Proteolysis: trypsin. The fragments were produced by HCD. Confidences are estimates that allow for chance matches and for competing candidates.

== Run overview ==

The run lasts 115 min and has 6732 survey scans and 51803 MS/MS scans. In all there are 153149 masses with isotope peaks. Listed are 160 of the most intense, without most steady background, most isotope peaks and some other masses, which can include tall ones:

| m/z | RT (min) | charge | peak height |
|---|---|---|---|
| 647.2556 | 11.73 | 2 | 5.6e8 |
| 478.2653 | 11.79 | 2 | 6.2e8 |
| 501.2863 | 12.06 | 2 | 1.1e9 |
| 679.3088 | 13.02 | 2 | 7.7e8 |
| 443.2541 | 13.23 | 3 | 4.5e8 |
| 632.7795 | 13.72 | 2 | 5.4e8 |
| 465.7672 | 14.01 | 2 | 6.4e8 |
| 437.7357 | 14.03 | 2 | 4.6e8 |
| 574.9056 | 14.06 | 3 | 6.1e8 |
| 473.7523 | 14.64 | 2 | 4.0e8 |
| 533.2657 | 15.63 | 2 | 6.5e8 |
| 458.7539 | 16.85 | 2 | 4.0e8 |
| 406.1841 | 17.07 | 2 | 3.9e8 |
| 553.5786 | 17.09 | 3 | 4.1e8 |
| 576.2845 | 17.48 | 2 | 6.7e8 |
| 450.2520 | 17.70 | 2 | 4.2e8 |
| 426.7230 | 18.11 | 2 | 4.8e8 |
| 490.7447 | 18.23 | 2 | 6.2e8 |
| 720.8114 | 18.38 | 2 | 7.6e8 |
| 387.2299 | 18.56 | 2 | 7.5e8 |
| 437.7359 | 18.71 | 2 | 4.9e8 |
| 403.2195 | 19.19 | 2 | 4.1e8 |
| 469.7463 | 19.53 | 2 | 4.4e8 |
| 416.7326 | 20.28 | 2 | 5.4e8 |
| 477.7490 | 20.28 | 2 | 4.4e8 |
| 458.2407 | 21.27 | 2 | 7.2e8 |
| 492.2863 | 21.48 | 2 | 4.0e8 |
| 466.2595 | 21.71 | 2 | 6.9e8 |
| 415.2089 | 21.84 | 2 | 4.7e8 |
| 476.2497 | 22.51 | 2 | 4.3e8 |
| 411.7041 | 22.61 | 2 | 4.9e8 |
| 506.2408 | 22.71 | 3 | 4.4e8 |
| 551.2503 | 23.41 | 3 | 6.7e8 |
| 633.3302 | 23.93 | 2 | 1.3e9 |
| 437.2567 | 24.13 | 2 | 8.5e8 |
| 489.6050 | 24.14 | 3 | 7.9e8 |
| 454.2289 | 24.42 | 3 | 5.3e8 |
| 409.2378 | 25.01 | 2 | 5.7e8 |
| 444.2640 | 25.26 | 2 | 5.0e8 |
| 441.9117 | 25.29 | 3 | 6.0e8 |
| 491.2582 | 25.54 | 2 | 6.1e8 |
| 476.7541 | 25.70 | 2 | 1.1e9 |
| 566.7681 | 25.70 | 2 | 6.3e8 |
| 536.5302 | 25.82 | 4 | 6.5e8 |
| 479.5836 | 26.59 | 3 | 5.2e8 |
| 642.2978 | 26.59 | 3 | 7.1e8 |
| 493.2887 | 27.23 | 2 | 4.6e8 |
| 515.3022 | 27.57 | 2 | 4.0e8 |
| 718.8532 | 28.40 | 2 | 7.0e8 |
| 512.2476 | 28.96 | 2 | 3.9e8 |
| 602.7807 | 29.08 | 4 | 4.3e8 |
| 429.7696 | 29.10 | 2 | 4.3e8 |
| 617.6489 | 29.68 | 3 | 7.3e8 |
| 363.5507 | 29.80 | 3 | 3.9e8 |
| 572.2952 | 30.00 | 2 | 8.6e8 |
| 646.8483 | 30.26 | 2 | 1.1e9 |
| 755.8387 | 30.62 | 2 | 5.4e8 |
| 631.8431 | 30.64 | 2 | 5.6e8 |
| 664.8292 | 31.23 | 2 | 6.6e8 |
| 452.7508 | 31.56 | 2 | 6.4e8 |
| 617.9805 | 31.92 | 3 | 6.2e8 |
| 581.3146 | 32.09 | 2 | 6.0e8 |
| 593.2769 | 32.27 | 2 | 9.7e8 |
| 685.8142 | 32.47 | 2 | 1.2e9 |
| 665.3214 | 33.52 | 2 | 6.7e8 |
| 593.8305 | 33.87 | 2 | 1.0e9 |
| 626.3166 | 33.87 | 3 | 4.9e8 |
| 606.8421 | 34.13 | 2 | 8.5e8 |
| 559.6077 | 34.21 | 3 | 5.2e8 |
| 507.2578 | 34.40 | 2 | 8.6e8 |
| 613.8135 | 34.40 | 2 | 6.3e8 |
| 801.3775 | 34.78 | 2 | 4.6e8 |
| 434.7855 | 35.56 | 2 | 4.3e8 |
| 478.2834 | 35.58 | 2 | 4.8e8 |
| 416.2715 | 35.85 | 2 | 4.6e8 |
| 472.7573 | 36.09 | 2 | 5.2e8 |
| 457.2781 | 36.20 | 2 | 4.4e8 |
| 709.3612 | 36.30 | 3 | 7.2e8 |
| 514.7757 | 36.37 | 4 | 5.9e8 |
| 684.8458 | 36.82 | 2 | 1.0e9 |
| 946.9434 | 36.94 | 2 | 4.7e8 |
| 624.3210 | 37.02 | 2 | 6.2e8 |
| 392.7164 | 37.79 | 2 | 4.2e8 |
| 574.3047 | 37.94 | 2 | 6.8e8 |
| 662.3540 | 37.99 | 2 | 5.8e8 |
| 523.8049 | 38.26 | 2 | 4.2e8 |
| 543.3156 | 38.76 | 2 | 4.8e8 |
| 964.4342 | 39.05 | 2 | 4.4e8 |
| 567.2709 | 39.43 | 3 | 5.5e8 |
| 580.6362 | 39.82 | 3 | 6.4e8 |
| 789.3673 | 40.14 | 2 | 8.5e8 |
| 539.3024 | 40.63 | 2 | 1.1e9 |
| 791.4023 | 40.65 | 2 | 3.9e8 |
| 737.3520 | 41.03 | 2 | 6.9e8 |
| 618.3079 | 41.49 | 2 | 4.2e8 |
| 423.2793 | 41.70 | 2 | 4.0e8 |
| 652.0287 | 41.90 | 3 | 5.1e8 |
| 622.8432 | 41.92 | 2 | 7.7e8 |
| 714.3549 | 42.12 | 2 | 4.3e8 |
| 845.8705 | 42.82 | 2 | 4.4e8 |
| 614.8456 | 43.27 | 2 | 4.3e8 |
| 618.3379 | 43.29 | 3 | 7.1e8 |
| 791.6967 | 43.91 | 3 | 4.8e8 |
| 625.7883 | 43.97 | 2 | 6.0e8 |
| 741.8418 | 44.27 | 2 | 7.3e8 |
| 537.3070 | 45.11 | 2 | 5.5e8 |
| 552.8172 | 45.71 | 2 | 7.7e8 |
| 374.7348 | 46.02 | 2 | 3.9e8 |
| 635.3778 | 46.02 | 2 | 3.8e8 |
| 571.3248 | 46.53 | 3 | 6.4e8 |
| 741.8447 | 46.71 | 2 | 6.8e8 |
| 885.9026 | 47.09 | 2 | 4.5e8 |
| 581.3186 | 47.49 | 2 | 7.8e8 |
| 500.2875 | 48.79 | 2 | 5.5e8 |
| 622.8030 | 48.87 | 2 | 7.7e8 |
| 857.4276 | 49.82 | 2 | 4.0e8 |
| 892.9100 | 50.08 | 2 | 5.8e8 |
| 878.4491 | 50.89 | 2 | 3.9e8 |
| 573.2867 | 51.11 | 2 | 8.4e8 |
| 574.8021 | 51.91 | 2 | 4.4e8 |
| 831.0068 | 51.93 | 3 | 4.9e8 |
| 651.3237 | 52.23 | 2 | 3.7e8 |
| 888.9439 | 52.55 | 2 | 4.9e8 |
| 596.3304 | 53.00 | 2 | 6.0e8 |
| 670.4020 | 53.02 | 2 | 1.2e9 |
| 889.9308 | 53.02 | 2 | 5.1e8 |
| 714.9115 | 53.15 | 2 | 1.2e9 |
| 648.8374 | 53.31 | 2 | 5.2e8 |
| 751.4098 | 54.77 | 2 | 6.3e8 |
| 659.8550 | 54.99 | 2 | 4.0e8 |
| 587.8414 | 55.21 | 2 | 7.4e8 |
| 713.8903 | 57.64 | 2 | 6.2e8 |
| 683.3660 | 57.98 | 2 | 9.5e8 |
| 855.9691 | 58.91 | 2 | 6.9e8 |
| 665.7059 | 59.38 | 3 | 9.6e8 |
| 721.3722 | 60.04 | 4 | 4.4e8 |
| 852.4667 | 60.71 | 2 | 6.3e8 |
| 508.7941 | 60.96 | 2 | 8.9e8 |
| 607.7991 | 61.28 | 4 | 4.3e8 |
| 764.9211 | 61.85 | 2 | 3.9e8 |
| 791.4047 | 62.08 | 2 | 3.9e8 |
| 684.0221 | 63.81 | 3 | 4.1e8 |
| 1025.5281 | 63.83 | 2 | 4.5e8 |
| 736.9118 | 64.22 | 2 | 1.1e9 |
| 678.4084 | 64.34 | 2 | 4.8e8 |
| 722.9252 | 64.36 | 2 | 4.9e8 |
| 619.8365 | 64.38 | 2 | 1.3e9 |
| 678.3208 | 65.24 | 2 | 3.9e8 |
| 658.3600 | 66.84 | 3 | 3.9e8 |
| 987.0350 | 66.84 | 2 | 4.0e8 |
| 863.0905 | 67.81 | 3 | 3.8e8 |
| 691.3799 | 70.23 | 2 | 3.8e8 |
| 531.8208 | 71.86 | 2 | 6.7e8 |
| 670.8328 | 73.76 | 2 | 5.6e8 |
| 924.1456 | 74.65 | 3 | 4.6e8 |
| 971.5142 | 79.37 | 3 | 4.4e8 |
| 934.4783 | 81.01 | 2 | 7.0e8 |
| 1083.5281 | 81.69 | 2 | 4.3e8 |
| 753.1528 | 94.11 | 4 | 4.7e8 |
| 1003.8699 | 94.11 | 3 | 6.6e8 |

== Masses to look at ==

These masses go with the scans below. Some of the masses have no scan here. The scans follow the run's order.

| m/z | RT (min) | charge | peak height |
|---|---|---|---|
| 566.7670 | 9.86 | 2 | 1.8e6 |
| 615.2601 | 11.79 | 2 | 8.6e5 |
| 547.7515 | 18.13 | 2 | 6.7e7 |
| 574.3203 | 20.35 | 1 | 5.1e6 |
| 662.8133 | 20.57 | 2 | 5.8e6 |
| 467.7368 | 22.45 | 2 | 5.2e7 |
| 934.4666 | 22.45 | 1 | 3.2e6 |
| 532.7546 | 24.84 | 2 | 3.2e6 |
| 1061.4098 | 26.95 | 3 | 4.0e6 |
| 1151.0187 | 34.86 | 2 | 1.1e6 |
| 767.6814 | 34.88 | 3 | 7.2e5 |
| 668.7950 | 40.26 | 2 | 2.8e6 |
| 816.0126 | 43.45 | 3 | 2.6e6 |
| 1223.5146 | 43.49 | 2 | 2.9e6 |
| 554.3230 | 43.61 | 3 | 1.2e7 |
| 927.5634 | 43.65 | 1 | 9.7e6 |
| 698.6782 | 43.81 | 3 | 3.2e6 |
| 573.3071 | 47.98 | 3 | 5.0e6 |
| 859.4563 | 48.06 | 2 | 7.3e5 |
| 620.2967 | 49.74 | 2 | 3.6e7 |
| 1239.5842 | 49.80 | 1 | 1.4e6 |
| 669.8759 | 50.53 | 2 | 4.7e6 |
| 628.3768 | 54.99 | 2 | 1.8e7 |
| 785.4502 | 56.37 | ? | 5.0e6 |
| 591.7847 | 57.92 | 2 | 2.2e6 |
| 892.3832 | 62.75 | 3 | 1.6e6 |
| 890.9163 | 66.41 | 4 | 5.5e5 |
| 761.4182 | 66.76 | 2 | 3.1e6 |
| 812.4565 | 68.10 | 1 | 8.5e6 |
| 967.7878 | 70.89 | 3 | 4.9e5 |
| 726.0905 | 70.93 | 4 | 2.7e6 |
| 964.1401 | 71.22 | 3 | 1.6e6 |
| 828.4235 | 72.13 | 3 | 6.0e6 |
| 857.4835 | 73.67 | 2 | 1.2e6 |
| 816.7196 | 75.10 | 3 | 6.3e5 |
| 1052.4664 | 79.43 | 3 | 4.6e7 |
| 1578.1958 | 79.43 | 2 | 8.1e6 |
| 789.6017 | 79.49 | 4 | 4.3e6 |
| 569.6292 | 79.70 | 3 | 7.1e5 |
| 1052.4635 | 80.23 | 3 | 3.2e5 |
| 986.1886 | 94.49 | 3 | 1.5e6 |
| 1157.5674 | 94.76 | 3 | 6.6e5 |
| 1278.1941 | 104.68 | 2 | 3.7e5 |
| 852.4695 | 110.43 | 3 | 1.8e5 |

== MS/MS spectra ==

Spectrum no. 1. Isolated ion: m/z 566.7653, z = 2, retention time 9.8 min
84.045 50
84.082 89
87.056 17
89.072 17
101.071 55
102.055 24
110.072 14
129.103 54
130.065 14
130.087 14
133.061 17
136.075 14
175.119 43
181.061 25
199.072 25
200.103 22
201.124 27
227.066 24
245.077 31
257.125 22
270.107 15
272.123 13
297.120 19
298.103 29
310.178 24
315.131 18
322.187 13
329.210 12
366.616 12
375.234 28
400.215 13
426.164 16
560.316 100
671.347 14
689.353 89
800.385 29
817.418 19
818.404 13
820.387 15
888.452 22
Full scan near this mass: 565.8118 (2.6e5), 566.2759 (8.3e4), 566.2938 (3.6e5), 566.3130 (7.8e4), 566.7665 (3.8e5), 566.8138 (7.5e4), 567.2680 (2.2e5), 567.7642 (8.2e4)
Ion assignments:
- 84.045: imm(E-18)
- 101.071: imm(Q)
- 102.055: a1
- 175.119: y1
- 200.103: int. AQ
- 201.124: int. SI
- 227.066: b2-18
- 245.077: b2
- 298.103: b3-18
- 315.131: int. DAQ
- 375.234: y3
- 426.164: b4-18
- 560.316: y5
- 671.347: y6-18
- 689.353: y6
- 800.385: y7-17
- 817.418: y7
- 888.452: y8
Proposed sequence: EDAQEGQSIR, confident

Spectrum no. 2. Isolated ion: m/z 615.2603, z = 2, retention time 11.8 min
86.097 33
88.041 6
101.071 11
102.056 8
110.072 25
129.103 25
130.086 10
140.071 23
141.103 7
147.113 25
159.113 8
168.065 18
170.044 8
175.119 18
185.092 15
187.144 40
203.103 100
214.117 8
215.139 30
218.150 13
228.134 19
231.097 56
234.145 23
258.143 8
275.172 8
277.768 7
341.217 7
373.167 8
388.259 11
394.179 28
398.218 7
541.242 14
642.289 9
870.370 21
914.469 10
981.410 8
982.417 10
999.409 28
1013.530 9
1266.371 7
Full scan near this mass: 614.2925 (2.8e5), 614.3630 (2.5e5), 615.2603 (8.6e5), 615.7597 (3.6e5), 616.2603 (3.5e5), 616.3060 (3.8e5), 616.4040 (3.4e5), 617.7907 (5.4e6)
Ion assignments:
- 102.056: imm(E)
- 129.103: y1-18
- 130.086: y1-17
- 147.113: y1
- 203.103: a2
- 231.097: b2
- 234.145: y2
- 394.179: y3
- 541.242: y4
- 642.289: y5
- 870.370: y8
- 981.410: y9-18
- 982.417: y9-18+i
- 999.409: y9
Proposed sequence: TEEGGNTFC[Carbamidomethyl]SK, confident

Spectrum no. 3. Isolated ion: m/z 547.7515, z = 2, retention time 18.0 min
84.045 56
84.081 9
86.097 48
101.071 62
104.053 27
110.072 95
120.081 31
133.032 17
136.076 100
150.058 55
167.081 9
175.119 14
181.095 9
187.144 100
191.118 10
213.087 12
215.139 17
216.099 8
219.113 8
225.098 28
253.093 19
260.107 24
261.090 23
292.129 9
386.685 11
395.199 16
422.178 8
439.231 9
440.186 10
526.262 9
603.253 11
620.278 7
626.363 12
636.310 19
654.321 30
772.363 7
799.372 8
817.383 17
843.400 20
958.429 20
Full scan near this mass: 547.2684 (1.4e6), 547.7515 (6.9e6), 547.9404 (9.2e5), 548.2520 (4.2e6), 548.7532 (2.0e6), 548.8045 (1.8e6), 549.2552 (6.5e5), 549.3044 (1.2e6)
Ion assignments: no ion series assigned
Proposed sequence: none found

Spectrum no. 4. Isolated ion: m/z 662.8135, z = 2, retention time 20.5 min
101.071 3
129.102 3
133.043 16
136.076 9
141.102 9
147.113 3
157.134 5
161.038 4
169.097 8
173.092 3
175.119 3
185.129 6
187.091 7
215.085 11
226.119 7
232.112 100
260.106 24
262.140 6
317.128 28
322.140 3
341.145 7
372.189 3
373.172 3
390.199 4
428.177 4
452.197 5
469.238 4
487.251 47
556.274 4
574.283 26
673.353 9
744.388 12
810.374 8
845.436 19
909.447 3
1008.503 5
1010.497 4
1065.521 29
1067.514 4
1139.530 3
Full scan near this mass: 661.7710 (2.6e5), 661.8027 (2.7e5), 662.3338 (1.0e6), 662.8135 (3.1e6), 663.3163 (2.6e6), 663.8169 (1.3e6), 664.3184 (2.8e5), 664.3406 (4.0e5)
Ion assignments:
- 101.071: imm(Q)
- 129.102: y1-18
- 133.043: a1
- 136.076: imm(Y)
- 147.113: y1
- 173.092: int. TA
- 226.119: int. PQ
- 232.112: a2
- 260.106: b2
- 262.140: y2
- 317.128: b3
- 322.140: int. GYT
- 341.145: int. PQD
- 372.189: y3-18
- 373.172: y3-17
- 390.199: y3
- 428.177: int. SPQD
- 469.238: y4-18
- 487.251: y4
- 556.274: y5-18
- 574.283: y5
- 673.353: y6
- 744.388: y7
- 845.436: y8
- 1008.503: y9
- 1065.521: y10
Proposed sequence: C[Carbamidomethyl]VGYTAVSPQDK, confident

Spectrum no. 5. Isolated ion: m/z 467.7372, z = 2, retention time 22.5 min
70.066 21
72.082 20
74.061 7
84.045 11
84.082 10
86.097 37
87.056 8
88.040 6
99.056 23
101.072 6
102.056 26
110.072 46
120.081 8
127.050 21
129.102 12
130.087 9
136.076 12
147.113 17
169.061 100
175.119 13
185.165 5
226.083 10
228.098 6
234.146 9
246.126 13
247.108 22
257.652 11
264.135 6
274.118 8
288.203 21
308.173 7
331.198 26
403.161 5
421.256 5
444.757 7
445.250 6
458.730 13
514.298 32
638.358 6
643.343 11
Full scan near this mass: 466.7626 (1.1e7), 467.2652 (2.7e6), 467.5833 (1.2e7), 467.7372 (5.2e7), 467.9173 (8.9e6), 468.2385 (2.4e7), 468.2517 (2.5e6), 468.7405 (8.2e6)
Ion assignments:
- 70.066: imm(P)
- 84.045: imm(E-18)
- 86.097: imm(L/I)
- 101.072: a1
- 102.056: imm(E)
- 136.076: imm(Y)
- 175.119: y1
- 257.652: y4^2
- 264.135: a2
- 274.118: b2-18
- 288.203: y2
- 403.161: b3-18
- 458.730: p-18^2
- 514.298: y4
- 643.343: y5
Proposed sequence: QYEPEIR, confident

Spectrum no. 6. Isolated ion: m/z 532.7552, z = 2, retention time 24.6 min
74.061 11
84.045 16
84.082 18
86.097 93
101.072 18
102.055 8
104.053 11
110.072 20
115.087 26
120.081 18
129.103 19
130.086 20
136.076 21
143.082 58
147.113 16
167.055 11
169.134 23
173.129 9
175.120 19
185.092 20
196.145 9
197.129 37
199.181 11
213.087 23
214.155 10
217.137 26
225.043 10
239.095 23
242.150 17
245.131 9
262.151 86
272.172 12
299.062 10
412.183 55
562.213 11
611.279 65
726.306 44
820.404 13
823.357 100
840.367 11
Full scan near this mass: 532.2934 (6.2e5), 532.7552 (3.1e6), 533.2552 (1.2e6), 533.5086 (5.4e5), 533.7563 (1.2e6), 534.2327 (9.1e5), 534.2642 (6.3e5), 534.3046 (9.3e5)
Ion assignments:
- 115.087: a2
- 120.081: imm(F)
- 143.082: b2
- 169.134: int. VP-28
- 175.120: y1
- 185.092: int. PD-28
- 197.129: int. VP
- 213.087: int. PD
- 214.155: a3
- 242.150: b3
- 262.151: y2
- 412.183: y7^2
- 562.213: int. PDSFD
- 611.279: y5
- 726.306: y6
- 823.357: y7
Proposed sequence: AAVPDSFDSR, confident

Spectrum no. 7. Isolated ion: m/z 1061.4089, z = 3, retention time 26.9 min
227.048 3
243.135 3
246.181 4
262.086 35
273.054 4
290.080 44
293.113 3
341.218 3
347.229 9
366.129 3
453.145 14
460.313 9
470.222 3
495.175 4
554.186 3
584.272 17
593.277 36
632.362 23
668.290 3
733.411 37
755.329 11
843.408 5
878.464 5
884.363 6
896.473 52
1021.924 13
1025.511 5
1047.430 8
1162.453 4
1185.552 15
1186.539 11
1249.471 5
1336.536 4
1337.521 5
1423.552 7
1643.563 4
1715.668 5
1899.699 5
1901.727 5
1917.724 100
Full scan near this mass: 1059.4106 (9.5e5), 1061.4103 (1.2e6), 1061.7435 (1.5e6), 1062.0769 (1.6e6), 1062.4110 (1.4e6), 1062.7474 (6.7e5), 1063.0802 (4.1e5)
Ion assignments: no ion series assigned
Proposed sequence: no reliable match

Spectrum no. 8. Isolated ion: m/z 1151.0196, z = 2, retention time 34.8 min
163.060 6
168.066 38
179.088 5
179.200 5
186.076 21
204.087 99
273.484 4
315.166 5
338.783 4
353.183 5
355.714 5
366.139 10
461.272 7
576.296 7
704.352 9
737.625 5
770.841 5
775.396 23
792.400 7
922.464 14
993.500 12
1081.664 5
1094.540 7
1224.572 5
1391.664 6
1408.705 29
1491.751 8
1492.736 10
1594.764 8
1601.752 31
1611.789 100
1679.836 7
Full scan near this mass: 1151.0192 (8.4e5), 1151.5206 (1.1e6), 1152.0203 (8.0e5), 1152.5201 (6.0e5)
Ion assignments:
- 168.066: HexNAc-2H2O oxonium
- 186.076: HexNAc-H2O oxonium
- 204.087: HexNAc oxonium
- 315.166: b3
- 366.139: HexHexNAc oxonium
- 461.272: y4
- 576.296: y5
- 704.352: y6
- 775.396: y7
- 922.464: y8
- 993.500: y9
- 1094.540: y10
- 1408.705: Y0
- 1611.789: Y1
Proposed sequence: SN[Glycan:HexNAc2Hex3]LTAFAQDSNIK, probable

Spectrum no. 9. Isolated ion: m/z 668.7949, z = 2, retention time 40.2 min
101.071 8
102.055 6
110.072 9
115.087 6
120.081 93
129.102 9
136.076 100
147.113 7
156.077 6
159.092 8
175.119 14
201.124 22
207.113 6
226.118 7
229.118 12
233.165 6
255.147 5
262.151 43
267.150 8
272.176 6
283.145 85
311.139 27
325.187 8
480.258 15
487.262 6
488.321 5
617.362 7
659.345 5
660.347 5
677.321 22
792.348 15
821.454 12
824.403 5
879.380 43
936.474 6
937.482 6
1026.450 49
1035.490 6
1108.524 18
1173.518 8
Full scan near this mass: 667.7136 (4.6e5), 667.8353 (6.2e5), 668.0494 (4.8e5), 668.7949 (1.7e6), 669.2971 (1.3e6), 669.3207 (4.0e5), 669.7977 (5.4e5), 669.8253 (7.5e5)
Ion assignments:
- 120.081: imm(F)
- 136.076: imm(Y)
- 175.119: y1
- 262.151: y2
- 283.145: a2
- 311.139: b2
- 677.321: y6
- 792.348: y7
- 879.380: y8
- 1026.450: y9
- 1173.518: y10
Proposed sequence: YFFSDSNVDSR, confident

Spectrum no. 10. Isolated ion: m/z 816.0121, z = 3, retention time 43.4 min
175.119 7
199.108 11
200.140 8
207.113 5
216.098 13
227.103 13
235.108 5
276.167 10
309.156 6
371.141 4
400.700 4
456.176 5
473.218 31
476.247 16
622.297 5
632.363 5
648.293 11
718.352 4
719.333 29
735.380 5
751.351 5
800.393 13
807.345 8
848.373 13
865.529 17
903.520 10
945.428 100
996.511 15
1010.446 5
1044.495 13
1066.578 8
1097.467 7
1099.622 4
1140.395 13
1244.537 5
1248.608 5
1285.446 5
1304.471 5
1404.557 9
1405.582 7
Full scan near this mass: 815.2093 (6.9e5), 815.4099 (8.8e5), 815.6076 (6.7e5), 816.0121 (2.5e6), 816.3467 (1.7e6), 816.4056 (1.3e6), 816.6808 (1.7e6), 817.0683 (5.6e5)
Ion assignments:
- 175.119: y1
- 199.108: int. PE-28
- 207.113: int. FS-28
- 216.098: b2
- 227.103: int. PE
- 235.108: int. FS
- 276.167: y2
- 473.218: y9^2
- 476.247: y4
- 648.293: y6
- 719.333: y7
- 848.373: y8
- 945.428: y9
- 1044.495: y10
- 1140.395: b10
- 1285.446: b11-18
Proposed sequence: SQFSDDETDDYVVPEAGDAETR, probable

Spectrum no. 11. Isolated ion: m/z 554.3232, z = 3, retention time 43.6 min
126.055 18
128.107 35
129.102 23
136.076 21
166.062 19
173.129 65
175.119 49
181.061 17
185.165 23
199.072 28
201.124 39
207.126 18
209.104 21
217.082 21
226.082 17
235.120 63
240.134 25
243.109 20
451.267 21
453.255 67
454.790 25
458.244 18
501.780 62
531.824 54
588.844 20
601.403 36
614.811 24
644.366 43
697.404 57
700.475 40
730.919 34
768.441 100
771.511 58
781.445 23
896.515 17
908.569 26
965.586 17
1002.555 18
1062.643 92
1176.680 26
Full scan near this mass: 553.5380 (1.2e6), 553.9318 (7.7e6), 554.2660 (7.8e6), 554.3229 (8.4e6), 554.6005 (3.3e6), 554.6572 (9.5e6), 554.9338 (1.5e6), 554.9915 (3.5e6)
Ion assignments:
- 173.129: a2
- 175.119: y1
- 201.124: b2
- 209.104: int. HA
- 240.134: b3-18
- 243.109: int. QN
- 454.790: y8^2
- 531.824: y10^2
- 588.844: y11^2
- 601.403: y5
- 644.366: y12-17^2
- 700.475: y6
- 730.919: y14^2
- 771.511: y7
- 781.445: y15^2
- 908.569: y8
- 965.586: y9
- 1062.643: y10
- 1176.680: y11
Proposed sequence: VTGVQNPGHAVSILLR, confident

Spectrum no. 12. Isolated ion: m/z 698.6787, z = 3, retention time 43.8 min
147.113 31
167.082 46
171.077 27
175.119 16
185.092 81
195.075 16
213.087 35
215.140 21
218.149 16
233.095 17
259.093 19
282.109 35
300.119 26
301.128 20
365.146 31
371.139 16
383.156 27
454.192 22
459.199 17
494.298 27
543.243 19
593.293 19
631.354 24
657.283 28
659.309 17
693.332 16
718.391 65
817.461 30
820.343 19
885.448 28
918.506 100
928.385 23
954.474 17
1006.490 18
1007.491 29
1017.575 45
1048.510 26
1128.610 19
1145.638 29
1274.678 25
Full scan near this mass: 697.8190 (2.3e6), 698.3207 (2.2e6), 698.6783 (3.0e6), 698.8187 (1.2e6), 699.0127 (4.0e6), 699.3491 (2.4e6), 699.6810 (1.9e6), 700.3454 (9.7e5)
Ion assignments:
- 147.113: y1
- 185.092: a2
- 195.075: b2-18
- 213.087: b2
- 282.109: b3-18
- 300.119: b3
- 301.128: int. HY
- 383.156: b4-18
- 454.192: b5-18
- 459.199: int. SHYA
- 494.298: y4
- 543.243: b6
- 631.354: y5
- 657.283: b7
- 718.391: y6
- 817.461: y7
- 820.343: b8
- 918.506: y8
- 1017.575: y9
- 1128.610: y10-17
- 1145.638: y10
- 1274.678: y11
Proposed sequence: DPSTAANYEQVTVSHYALK, confident

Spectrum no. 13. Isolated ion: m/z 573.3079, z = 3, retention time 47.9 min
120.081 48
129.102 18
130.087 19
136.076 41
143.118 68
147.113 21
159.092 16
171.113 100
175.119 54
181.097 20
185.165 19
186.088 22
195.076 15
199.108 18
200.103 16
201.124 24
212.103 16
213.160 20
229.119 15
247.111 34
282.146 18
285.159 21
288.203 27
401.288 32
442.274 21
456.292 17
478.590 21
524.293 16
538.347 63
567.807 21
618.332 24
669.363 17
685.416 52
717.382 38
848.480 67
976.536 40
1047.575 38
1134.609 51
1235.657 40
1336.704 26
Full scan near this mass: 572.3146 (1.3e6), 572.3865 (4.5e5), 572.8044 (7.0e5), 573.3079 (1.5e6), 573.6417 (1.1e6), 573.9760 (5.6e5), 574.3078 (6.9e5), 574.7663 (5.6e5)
Ion assignments:
- 120.081: imm(F)
- 136.076: imm(Y)
- 143.118: a2
- 171.113: b2
- 175.119: y1
- 181.097: int. PT-18
- 186.088: int. AN
- 199.108: int. PT
- 200.103: int. AQ
- 212.103: int. NP
- 285.159: b3
- 288.203: y2
- 401.288: y3
- 478.590: y12^3
- 524.293: y8^2
- 538.347: y4
- 567.807: y9^2
- 618.332: y10^2
- 685.416: y5
- 717.382: y12^2
- 848.480: y6
- 976.536: y7
- 1047.575: y8
- 1134.609: y9
- 1235.657: y10
- 1336.704: y11
Proposed sequence: VANPTTSAQYFHLLR, confident

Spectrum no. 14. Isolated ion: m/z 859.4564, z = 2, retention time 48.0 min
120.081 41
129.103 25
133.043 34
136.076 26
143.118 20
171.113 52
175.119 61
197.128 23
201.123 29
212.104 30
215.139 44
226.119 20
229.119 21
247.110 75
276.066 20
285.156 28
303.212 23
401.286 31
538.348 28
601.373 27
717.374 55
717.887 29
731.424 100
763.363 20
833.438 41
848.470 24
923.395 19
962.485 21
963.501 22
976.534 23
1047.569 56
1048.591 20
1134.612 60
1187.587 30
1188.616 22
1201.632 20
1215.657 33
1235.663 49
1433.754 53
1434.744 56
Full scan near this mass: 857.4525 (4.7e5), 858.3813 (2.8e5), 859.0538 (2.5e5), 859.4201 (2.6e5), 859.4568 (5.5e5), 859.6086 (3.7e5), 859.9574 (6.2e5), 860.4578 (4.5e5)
The same neutral mass as scan 13, at another charge and at about the same time. Recurring here: that scan's y3, y4, y6, y7, y8, y9, y10 and y12^2.
Ion assignments:
- 120.081: imm(F)
- 136.076: imm(Y)
- 143.118: a2
- 171.113: b2
- 175.119: y1
- 212.104: int. NP
- 285.156: b3
- 401.286: y3
- 538.348: y4
- 717.374: y12^2
- 848.470: y6
- 976.534: y7
- 1047.569: y8
- 1134.612: y9
- 1235.663: y10
- 1433.754: y12
Proposed sequence: VANPTTSAQYFHLLR, confident

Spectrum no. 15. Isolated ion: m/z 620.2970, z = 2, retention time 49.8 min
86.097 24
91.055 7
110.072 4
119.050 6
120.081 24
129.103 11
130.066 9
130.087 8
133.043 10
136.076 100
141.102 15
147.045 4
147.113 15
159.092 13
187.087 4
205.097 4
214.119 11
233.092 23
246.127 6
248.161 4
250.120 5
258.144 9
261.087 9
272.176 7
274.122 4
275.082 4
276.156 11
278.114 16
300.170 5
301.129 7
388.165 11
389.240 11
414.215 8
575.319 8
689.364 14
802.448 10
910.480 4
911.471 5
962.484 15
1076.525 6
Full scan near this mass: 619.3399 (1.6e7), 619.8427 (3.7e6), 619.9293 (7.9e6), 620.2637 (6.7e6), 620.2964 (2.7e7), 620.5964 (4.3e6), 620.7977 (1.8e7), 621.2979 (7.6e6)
Ion assignments:
- 86.097: imm(L/I)
- 129.103: y1-18
- 130.087: y1-17
- 133.043: imm(C(cam))
- 136.076: imm(Y)
- 147.113: y1
- 159.092: imm(W)
- 246.127: int. C[Carbamidomethyl]L-28
- 250.120: a2
- 258.144: y2-18
- 261.087: b2-17
- 272.176: int. WL-28
- 274.122: int. C[Carbamidomethyl]L
- 275.082: int. NC[Carbamidomethyl]
- 276.156: y2
- 278.114: b2
- 300.170: int. WL
- 301.129: int. NW
- 388.165: int. NC[Carbamidomethyl]L
- 389.240: y3
- 414.215: int. LNW
- 575.319: y4
- 689.364: y5
- 802.448: y6
- 962.484: y7
- 1076.525: y8
Proposed sequence: YNC[Carbamidomethyl]LNWLEK, confident

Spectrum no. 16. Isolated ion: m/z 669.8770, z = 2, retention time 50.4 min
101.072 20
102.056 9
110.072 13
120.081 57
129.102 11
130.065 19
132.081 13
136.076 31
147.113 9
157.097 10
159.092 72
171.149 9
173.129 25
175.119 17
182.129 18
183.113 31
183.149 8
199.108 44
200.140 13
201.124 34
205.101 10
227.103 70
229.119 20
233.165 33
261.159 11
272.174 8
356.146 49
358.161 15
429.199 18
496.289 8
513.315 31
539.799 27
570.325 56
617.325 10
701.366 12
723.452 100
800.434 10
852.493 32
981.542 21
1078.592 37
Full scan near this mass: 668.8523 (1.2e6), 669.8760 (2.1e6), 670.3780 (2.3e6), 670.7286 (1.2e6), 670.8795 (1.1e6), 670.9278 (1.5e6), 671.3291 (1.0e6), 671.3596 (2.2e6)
Ion assignments:
- 101.072: imm(Q)
- 102.056: imm(E)
- 120.081: imm(F)
- 175.119: y1
- 233.165: a2
- 261.159: b2
- 356.146: int. PEE
- 496.289: y4-17
- 513.315: y4
- 539.799: y9^2
- 723.452: y6
- 852.493: y7
- 981.542: y8
- 1078.592: y9
Proposed sequence: FLPEEPLPLQR, confident

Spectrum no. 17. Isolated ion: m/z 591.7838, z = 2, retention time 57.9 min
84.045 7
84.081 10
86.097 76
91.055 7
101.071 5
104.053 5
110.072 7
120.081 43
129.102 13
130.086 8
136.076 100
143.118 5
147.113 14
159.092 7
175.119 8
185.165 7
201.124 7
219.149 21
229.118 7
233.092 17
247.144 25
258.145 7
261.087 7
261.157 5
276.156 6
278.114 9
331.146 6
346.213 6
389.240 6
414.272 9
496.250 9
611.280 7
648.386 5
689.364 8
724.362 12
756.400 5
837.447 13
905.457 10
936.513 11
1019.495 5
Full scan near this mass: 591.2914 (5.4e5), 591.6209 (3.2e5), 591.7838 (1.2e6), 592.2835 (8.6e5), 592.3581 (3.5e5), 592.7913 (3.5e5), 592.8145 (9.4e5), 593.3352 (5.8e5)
Relative to scan 15, this peptide measures about 57.03 Da lighter. Recurring here: that scan's b2, y1, y2, y3 and y5. Shifted by that mass: scan 15's y7 to 905.457, y8 to 1019.495.
Ion assignments:
- 84.045: imm(E-18)
- 84.081: imm(K-17)
- 86.097: imm(L/I)
- 129.102: y1-18
- 130.086: y1-17
- 136.076: imm(Y)
- 147.113: y1
- 159.092: imm(W)
- 258.145: y2-18
- 261.087: b2-17
- 276.156: y2
- 278.114: b2
- 331.146: int. NCL
- 389.240: y3
- 689.364: y5
- 905.457: y7
- 1019.495: y8
Proposed sequence: YNCLNWLEK, confident

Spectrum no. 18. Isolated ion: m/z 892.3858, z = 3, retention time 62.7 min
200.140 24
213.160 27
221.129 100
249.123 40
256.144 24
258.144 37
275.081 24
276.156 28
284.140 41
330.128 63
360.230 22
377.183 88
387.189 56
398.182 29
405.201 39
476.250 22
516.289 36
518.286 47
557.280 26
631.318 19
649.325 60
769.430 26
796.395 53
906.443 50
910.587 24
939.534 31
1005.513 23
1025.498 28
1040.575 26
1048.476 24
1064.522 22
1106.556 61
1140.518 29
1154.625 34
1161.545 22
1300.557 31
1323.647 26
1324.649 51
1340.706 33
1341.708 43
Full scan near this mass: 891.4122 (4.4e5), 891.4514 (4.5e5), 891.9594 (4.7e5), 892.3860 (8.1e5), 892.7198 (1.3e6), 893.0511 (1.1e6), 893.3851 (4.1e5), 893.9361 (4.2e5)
Ion assignments:
- 221.129: a2
- 249.123: b2
- 256.144: int. PW-28
- 258.144: y2-18
- 275.081: int. NC[Carbamidomethyl]
- 276.156: y2
- 284.140: int. PW
- 377.183: b3
- 387.189: y3-18
- 398.182: int. NPW
- 405.201: y3
- 476.250: b4
- 518.286: y4
- 631.318: y5-18
- 649.325: y5
- 796.395: y6
- 906.443: y7-18
- 1025.498: y8
- 1140.518: y9
- 1300.557: y10
Proposed sequence: TFQVGGNPWNC[Carbamidomethyl]NC[Carbamidomethyl]DTQFMLEEK, confident
Likely interfering peptide: DDVIWNTAVVISHTGR, 2+, precursor 891.96. Ions: b3 330.128, y5 557.280, y7 769.430, y9 939.534, y11 1154.625, y12 1340.706

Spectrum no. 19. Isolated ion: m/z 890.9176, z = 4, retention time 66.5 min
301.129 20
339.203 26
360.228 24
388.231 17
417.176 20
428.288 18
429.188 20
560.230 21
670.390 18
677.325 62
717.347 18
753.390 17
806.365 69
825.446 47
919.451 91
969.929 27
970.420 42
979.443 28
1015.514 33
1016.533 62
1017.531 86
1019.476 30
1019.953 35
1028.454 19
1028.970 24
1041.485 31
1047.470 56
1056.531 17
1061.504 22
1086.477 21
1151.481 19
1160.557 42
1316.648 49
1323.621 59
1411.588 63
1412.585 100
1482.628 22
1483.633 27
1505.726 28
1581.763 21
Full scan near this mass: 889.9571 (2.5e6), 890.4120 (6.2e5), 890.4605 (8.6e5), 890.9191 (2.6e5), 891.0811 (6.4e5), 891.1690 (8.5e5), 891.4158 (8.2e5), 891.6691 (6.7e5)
Ion assignments:
- 301.129: b2
- 388.231: y3
- 417.176: int. PFGD
- 429.188: b3
- 560.230: b4
- 677.325: y6
- 806.365: y7
- 919.451: y8
- 969.929: b16-18^2
- 970.420: b16-17^2
- 1015.514: y9-17
- 1019.953: b17-17^2
- 1086.477: b9
- 1505.726: y14
Proposed sequence: HYQMPLNSDIHFDQETVPFGDGILESSDNVR, probable

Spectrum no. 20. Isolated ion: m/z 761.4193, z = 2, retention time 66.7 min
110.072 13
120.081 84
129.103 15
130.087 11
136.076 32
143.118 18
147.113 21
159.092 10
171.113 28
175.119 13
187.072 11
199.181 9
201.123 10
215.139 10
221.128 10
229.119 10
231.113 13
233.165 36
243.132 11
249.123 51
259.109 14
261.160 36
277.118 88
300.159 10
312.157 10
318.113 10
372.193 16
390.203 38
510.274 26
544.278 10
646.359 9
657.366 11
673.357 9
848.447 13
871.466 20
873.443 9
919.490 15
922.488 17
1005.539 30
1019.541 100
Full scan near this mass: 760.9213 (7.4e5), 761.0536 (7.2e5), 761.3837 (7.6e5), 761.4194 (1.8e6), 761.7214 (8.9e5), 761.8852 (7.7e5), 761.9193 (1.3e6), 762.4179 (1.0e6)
Ion assignments:
- 120.081: imm(F)
- 129.103: y1-18
- 130.087: y1-17
- 147.113: y1
- 201.123: int. IS
- 233.165: int. FL-28
- 249.123: a2
- 259.109: b2-18
- 261.160: int. FL
- 277.118: b2
- 372.193: b3-18
- 390.203: b3
- 510.274: y9^2
- 544.278: int. PPTTF
- 922.488: y8
- 1019.541: y9
Proposed sequence: EFLLPPTTFISEK, probable

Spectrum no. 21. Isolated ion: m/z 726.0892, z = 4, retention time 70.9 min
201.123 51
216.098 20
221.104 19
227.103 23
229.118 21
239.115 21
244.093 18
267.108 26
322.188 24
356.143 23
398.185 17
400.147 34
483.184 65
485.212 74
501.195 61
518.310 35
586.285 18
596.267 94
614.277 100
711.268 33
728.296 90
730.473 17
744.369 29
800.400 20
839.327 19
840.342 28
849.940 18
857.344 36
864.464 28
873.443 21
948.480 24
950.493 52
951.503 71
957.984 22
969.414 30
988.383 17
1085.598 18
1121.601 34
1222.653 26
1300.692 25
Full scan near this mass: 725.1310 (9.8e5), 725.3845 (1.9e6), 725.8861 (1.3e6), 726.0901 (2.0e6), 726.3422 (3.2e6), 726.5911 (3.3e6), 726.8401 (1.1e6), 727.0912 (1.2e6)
Ion assignments:
- 216.098: int. SQ
- 221.104: int. HT-18
- 227.103: int. PE
- 239.115: int. HT
- 244.093: int. EN
- 267.108: y2-17
- 322.188: int. LAH
- 356.143: y6-17^2
- 398.185: y3
- 400.147: b3
- 483.184: b4-18
- 485.212: y4
- 501.195: b4
- 518.310: int. PVLAH
- 586.285: a5
- 596.267: b5-18
- 614.277: b5
- 711.268: y6-17
- 728.296: y6
- 800.400: b14^2
- 839.327: y7-18
- 849.940: b15^2
- 857.344: y7
- 948.480: b17-18^2
- 969.414: b8
- 988.383: y8
Proposed sequence: MMHTIPEEPVLAHIVSQMENESNQH, probable

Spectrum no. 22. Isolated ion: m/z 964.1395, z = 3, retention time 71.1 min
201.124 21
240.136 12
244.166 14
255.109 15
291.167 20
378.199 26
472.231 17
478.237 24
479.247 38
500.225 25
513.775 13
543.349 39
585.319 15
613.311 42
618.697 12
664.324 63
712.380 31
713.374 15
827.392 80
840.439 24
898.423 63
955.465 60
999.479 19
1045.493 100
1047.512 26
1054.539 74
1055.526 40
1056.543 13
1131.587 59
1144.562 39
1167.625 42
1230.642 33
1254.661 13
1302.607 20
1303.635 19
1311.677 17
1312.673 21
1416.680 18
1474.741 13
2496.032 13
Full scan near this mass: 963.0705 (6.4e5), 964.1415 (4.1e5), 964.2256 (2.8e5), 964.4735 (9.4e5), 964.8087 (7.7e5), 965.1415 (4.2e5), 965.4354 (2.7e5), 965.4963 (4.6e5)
Ion assignments:
- 201.124: int. LS
- 291.167: y3
- 378.199: y4
- 472.231: a5
- 478.237: b9^2
- 479.247: y5
- 500.225: b5
- 585.319: a6
- 613.311: b6
- 664.324: y7
- 712.380: b7
- 827.392: y8
- 840.439: b8
- 898.423: y9
- 955.465: b9
- 1045.493: y10
- 1054.539: b10
- 1144.562: y11
- 1167.625: b11
- 1254.661: b12
- 1311.677: b13
- 1312.673: b13+i
- 1416.680: y14
- 1474.741: b14
Proposed sequence: GAAYHIVQDVLSGYNGTVFAYGQTSSGK, confident

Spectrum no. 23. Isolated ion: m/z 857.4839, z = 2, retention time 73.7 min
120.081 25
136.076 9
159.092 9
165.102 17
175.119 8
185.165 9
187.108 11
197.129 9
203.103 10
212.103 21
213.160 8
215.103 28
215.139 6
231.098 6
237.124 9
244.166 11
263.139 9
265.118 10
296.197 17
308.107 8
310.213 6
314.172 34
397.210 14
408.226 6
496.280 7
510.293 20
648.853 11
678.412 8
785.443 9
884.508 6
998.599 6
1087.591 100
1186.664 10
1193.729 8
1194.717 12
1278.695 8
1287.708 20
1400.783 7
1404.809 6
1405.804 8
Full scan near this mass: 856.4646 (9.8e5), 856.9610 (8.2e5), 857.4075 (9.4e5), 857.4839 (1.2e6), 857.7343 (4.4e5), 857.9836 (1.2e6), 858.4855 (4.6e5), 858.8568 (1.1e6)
Ion assignments:
- 120.081: imm(F)
- 175.119: y1
- 185.165: int. VI-28
- 187.108: a2
- 197.129: int. VP
- 213.160: int. VI
- 215.103: b2
- 215.139: int. IT
- 310.213: int. VPI
- 314.172: b3
- 510.293: b5-18
- 1087.591: y9
- 1186.664: y10
- 1287.708: y11
- 1400.783: y12
Proposed sequence: DVVITVPIFLNQAER, probable

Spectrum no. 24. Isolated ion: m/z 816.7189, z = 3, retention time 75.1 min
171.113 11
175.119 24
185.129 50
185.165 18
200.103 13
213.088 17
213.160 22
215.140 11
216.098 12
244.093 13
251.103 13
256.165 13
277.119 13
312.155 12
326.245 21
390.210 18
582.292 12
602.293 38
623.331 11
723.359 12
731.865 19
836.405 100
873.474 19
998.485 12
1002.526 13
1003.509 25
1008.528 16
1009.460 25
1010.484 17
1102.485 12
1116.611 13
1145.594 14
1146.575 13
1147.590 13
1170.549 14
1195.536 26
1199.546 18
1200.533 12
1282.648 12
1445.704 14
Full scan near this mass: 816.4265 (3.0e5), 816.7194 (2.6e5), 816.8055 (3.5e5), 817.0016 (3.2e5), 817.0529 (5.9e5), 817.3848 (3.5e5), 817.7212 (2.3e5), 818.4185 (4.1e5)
Ion assignments:
- 175.119: y1
- 185.129: b2
- 256.165: b3
- 390.210: y3
- 602.293: y5
- 836.405: y7
- 1445.704: y12
Proposed sequence: LAAEMMNEIFEGYIPHPDTNR, probable

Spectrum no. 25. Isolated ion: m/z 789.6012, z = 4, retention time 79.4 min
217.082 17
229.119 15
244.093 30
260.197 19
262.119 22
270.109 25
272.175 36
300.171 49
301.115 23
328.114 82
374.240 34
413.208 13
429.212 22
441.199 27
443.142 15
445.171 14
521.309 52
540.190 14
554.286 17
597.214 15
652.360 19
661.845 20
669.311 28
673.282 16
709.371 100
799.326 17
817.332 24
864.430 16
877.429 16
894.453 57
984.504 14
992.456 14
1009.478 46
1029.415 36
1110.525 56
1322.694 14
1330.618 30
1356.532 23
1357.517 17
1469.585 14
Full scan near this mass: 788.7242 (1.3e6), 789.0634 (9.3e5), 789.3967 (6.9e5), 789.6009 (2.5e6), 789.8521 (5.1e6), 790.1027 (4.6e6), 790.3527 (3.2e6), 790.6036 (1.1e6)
Ion assignments:
- 217.082: int. TD
- 229.119: int. DL
- 244.093: int. DQ
- 260.197: y2
- 262.119: int. FN
- 270.109: int. GPD
- 272.175: a2
- 300.171: b2
- 301.115: int. DQG
- 328.114: int. DPD
- 374.240: y3
- 429.212: b3
- 441.199: int. PDDL
- 443.142: int. DPDD
- 445.171: int. WEE
- 521.309: y4
- 554.286: int. PDDLL
- 669.311: int. PDDLLD
- 673.282: b5
- 709.371: y6
- 799.326: b7-18
- 817.332: b7
- 877.429: y8-17
- 894.453: y8
- 992.456: y9-17
- 1009.478: y9
- 1029.415: b9
- 1110.525: y10
- 1330.618: y12
- 1356.532: b12
Proposed sequence: LWEEDSGPDPDDLLDQGYTDGQGMFNLK, confident

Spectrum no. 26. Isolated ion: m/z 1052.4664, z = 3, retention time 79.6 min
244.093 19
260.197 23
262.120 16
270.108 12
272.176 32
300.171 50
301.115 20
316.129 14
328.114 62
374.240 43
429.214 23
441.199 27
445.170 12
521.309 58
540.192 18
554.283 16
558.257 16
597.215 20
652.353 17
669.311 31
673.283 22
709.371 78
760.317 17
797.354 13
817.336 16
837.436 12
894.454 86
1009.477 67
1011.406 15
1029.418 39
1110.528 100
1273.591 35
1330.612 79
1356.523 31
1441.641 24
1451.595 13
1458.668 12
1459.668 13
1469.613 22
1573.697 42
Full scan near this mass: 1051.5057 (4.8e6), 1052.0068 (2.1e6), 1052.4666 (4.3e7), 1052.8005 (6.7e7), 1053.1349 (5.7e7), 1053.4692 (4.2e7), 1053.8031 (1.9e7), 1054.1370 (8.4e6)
Same neutral mass as scan 25, at another charge and at about the same time. The peaks in common include scan 25's y2, y3, y4, y6, y8, y9, y10 and y12.
Ion assignments:
- 244.093: int. DQ
- 260.197: y2
- 262.120: int. FN
- 270.108: int. GPD
- 272.176: a2
- 300.171: b2
- 301.115: int. DQG
- 316.129: int. WE
- 328.114: int. DPD
- 374.240: y3
- 429.214: b3
- 441.199: int. PDDL
- 445.170: int. WEE
- 521.309: y4
- 540.192: int. PDPDD
- 554.283: int. PDDLL
- 558.257: b4
- 652.353: y5
- 669.311: int. PDDLLD
- 673.283: b5
- 709.371: y6
- 760.317: b6
- 817.336: b7
- 837.436: y7
- 894.454: y8
- 1009.477: y9
- 1011.406: b9-18
- 1029.418: b9
- 1110.528: y10
- 1273.591: y11
- 1330.612: y12
- 1356.523: b12
- 1441.641: y13-17
- 1451.595: b13-18
- 1458.668: y13
- 1459.668: y13+i
- 1469.613: b13
- 1573.697: y14
Proposed sequence: LWEEDSGPDPDDLLDQGYTDGQGMFNLK, confident

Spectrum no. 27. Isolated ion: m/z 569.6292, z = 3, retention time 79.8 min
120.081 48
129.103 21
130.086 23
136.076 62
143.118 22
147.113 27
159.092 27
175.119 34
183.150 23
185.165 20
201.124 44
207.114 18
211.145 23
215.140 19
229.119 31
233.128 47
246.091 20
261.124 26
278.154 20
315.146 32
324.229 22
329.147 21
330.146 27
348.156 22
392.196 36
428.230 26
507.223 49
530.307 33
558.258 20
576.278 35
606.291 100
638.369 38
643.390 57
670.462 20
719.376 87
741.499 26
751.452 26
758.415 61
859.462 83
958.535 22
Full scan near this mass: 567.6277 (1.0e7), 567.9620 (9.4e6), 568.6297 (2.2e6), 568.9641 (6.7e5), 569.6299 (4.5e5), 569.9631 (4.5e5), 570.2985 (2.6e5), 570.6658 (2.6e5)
Ion assignments:
- 129.103: y1-18
- 130.086: y1-17
- 136.076: imm(Y)
- 147.113: y1
- 201.124: a2
- 229.119: b2
- 261.124: y2-17
- 278.154: y2
- 329.147: int. VDN
- 330.146: int. PYS-18
- 348.156: int. PYS
- 392.196: y3
- 507.223: y4
- 558.258: b5-18
- 606.291: y5
- 719.376: y6
Proposed sequence: IDPYSLEGILVDNMK, confident
Likely interfering peptide: WQLPILVTDLNIQR, 3+, precursor 570.33. Ions: y1 175.119, b2 315.146, b3 428.230, y4 530.307, b5 638.369, y5 643.390, b6 751.452, y6 758.415, y7 859.462, y8 958.535

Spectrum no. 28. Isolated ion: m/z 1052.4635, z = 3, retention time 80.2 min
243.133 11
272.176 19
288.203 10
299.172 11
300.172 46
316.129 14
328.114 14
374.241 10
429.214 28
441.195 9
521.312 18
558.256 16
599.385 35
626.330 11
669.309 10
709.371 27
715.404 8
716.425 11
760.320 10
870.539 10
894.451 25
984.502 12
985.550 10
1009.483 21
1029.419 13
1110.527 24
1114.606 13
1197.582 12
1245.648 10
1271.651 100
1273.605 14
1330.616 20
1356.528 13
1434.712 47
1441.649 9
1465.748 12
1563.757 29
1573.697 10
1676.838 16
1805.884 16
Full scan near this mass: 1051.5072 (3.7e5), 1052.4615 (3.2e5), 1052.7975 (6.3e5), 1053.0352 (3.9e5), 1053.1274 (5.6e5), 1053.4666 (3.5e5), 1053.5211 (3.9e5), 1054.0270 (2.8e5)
The same neutral mass as scan 25, in a different charge state. Shared peaks include scan 25's b12, y3, y4, y6, y8, y9, y10 and y12.
Ion assignments:
- 272.176: a2
- 300.172: b2
- 316.129: int. WE
- 328.114: int. DPD
- 374.241: y3
- 429.214: b3
- 521.312: y4
- 558.256: b4
- 669.309: int. PDDLLD
- 709.371: y6
- 760.320: b6
- 894.451: y8
- 1009.483: y9
- 1029.419: b9
- 1110.527: y10
- 1273.605: y11
- 1330.616: y12
- 1356.528: b12
- 1441.649: y13-17
- 1573.697: y14
Proposed sequence: LWEEDSGPDPDDLLDQGYTDGQGMFNLK, confident
Likely interfering peptide: IWELEYPEEAEISLDRL, 2+, precursor 1053.03. Ions: y2 288.203, y11 1271.651, y12 1434.712, y13 1563.757, y14 1676.838, y15 1805.884

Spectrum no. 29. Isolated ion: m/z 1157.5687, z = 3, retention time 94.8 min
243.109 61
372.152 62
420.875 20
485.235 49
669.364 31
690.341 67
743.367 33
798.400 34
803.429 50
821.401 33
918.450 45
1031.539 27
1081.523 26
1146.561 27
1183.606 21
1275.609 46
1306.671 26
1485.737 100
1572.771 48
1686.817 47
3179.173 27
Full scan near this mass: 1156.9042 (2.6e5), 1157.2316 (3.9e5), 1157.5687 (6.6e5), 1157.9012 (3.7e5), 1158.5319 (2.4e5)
Ion assignments:
- 243.109: b2
- 372.152: b3
- 485.235: b4
- 669.364: b6
- 690.341: y6
- 743.367: y13^2
- 798.400: b7
- 803.429: y7
- 918.450: y8
- 1031.539: y9
- 1146.561: y10
- 1183.606: b11
- 1275.609: y11
- 1485.737: y13
- 1572.771: y14
- 1686.817: y15
Proposed sequence: NQEILAELSNAEQ[Deamidated]TLQNSPLEDLDISAELDR selected as M+1, unlikely; NQEILAELSNAEQTLQNSPLEDLDISAELDR selected as M+2, unlikely; NQEILAELSN[Deamidated]AEQTLQNSPLEDLDISAELDR selected as M+1, unlikely; NQEILAELSNAEQTLQ[Deamidated]NSPLEDLDISAELDR selected as M+1, unlikely
Either deamidation, or the instrument picked a heavier isotope.

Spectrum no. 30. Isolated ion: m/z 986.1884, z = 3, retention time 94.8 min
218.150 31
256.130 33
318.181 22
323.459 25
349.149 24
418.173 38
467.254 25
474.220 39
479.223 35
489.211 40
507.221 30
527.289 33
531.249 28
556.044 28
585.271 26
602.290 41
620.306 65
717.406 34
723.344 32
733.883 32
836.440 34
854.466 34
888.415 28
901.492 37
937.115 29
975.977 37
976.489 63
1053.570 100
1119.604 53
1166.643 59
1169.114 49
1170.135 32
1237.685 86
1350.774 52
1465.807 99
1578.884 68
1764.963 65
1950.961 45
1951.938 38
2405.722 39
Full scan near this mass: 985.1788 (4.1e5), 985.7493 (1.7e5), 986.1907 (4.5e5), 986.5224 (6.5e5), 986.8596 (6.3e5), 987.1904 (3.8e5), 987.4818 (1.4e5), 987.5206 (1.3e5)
Ion assignments:
- 218.150: y2
- 318.181: int. GFL
- 349.149: int. GSGF
- 479.223: a6
- 489.211: b6-18
- 507.221: b6
- 527.289: y10^2
- 602.290: b7-18
- 620.306: b7
- 717.406: y7
- 854.466: y8
- 1053.570: y10
- 1119.604: y21^2
- 1166.643: y11
- 1169.114: y22^2
- 1237.685: y12
- 1350.774: y13
- 1465.807: y14
- 1578.884: y15
- 1764.963: y16
Proposed sequence: ASGSGFLVGDSLTWIDLAIAQHSADLIAK, probable

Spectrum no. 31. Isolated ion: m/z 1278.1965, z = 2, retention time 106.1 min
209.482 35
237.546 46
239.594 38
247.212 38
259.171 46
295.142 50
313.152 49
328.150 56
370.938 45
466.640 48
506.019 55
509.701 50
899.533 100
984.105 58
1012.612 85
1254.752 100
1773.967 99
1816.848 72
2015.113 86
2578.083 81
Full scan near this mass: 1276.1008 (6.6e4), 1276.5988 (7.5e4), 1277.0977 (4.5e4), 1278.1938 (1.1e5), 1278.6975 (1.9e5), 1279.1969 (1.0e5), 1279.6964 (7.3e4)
Ion assignments:
- 899.533: y8
- 1012.612: y9
Proposed sequence: AEAGENKIVELEEELRVVGNNLK selected as M+2, possible; VNPTELEQYNIEILGDNLIVIR, unlikely
More than one peptide fits the precursor and some of the fragments.

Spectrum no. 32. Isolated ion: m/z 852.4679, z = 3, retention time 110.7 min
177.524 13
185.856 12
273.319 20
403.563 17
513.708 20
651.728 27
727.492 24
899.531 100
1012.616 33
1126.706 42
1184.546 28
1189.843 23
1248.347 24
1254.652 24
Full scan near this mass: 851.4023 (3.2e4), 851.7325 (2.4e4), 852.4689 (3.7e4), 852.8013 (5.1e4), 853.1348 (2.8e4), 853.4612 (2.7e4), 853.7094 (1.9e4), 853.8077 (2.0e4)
Ion assignments:
- 899.531: y8
- 1012.616: y9
Proposed sequence: AEAGENKIVELEEELRVVGNNLK selected as M+2, unlikely

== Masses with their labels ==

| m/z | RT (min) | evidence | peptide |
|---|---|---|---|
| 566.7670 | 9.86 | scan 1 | EDAQEGQSIR |
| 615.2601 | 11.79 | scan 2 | TEEGGNTFC[Carbamidomethyl]SK |
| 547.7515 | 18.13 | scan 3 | no label |
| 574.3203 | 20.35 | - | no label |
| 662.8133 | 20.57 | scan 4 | C[Carbamidomethyl]VGYTAVSPQDK |
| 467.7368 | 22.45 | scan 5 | QYEPEIR |
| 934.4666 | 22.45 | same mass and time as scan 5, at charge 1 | QYEPEIR |
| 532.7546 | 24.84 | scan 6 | AAVPDSFDSR |
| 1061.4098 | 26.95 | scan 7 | no label |
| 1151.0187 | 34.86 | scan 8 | SN[Glycan:HexNAc2Hex3]LTAFAQDSNIK |
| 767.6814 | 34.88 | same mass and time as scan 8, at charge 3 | SN[Glycan:HexNAc2Hex3]LTAFAQDSNIK |
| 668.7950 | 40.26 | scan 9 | YFFSDSNVDSR |
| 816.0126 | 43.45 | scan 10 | SQFSDDETDDYVVPEAGDAETR |
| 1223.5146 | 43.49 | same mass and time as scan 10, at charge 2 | SQFSDDETDDYVVPEAGDAETR |
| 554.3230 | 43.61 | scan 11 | VTGVQNPGHAVSILLR |
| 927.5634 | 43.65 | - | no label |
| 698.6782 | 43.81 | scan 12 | DPSTAANYEQVTVSHYALK |
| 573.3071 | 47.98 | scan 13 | VANPTTSAQYFHLLR |
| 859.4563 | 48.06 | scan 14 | VANPTTSAQYFHLLR |
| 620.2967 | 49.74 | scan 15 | YNC[Carbamidomethyl]LNWLEK |
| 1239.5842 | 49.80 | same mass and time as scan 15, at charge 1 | YNC[Carbamidomethyl]LNWLEK |
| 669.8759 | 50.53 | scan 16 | FLPEEPLPLQR |
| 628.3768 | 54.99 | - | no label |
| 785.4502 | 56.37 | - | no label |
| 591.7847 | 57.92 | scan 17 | YNCLNWLEK |
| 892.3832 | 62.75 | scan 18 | TFQVGGNPWNC[Carbamidomethyl]NC[Carbamidomethyl]DTQFMLEEK |
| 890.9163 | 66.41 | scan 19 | HYQMPLNSDIHFDQETVPFGDGILESSDNVR |
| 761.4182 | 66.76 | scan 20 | EFLLPPTTFISEK |
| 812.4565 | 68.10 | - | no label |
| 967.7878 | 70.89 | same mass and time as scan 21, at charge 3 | MMHTIPEEPVLAHIVSQMENESNQH |
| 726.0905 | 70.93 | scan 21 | MMHTIPEEPVLAHIVSQMENESNQH |
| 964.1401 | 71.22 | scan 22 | GAAYHIVQDVLSGYNGTVFAYGQTSSGK |
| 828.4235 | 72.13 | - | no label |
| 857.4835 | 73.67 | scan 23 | DVVITVPIFLNQAER |
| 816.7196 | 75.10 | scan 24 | LAAEMMNEIFEGYIPHPDTNR |
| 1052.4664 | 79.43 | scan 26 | LWEEDSGPDPDDLLDQGYTDGQGMFNLK |
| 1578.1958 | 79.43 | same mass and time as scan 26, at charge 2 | LWEEDSGPDPDDLLDQGYTDGQGMFNLK |
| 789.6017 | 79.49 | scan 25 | LWEEDSGPDPDDLLDQGYTDGQGMFNLK |
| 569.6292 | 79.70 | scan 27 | IDPYSLEGILVDNMK |
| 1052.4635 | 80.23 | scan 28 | LWEEDSGPDPDDLLDQGYTDGQGMFNLK |
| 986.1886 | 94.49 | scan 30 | ASGSGFLVGDSLTWIDLAIAQHSADLIAK |
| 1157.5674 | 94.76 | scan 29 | NQEILAELSNAEQ[Deamidated]TLQNSPLEDLDISAELDR selected as M+1 (uncertain) |
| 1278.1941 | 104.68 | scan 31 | AEAGENKIVELEEELRVVGNNLK selected as M+2 (uncertain) |
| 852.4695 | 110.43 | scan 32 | AEAGENKIVELEEELRVVGNNLK selected as M+2 (only a guess) |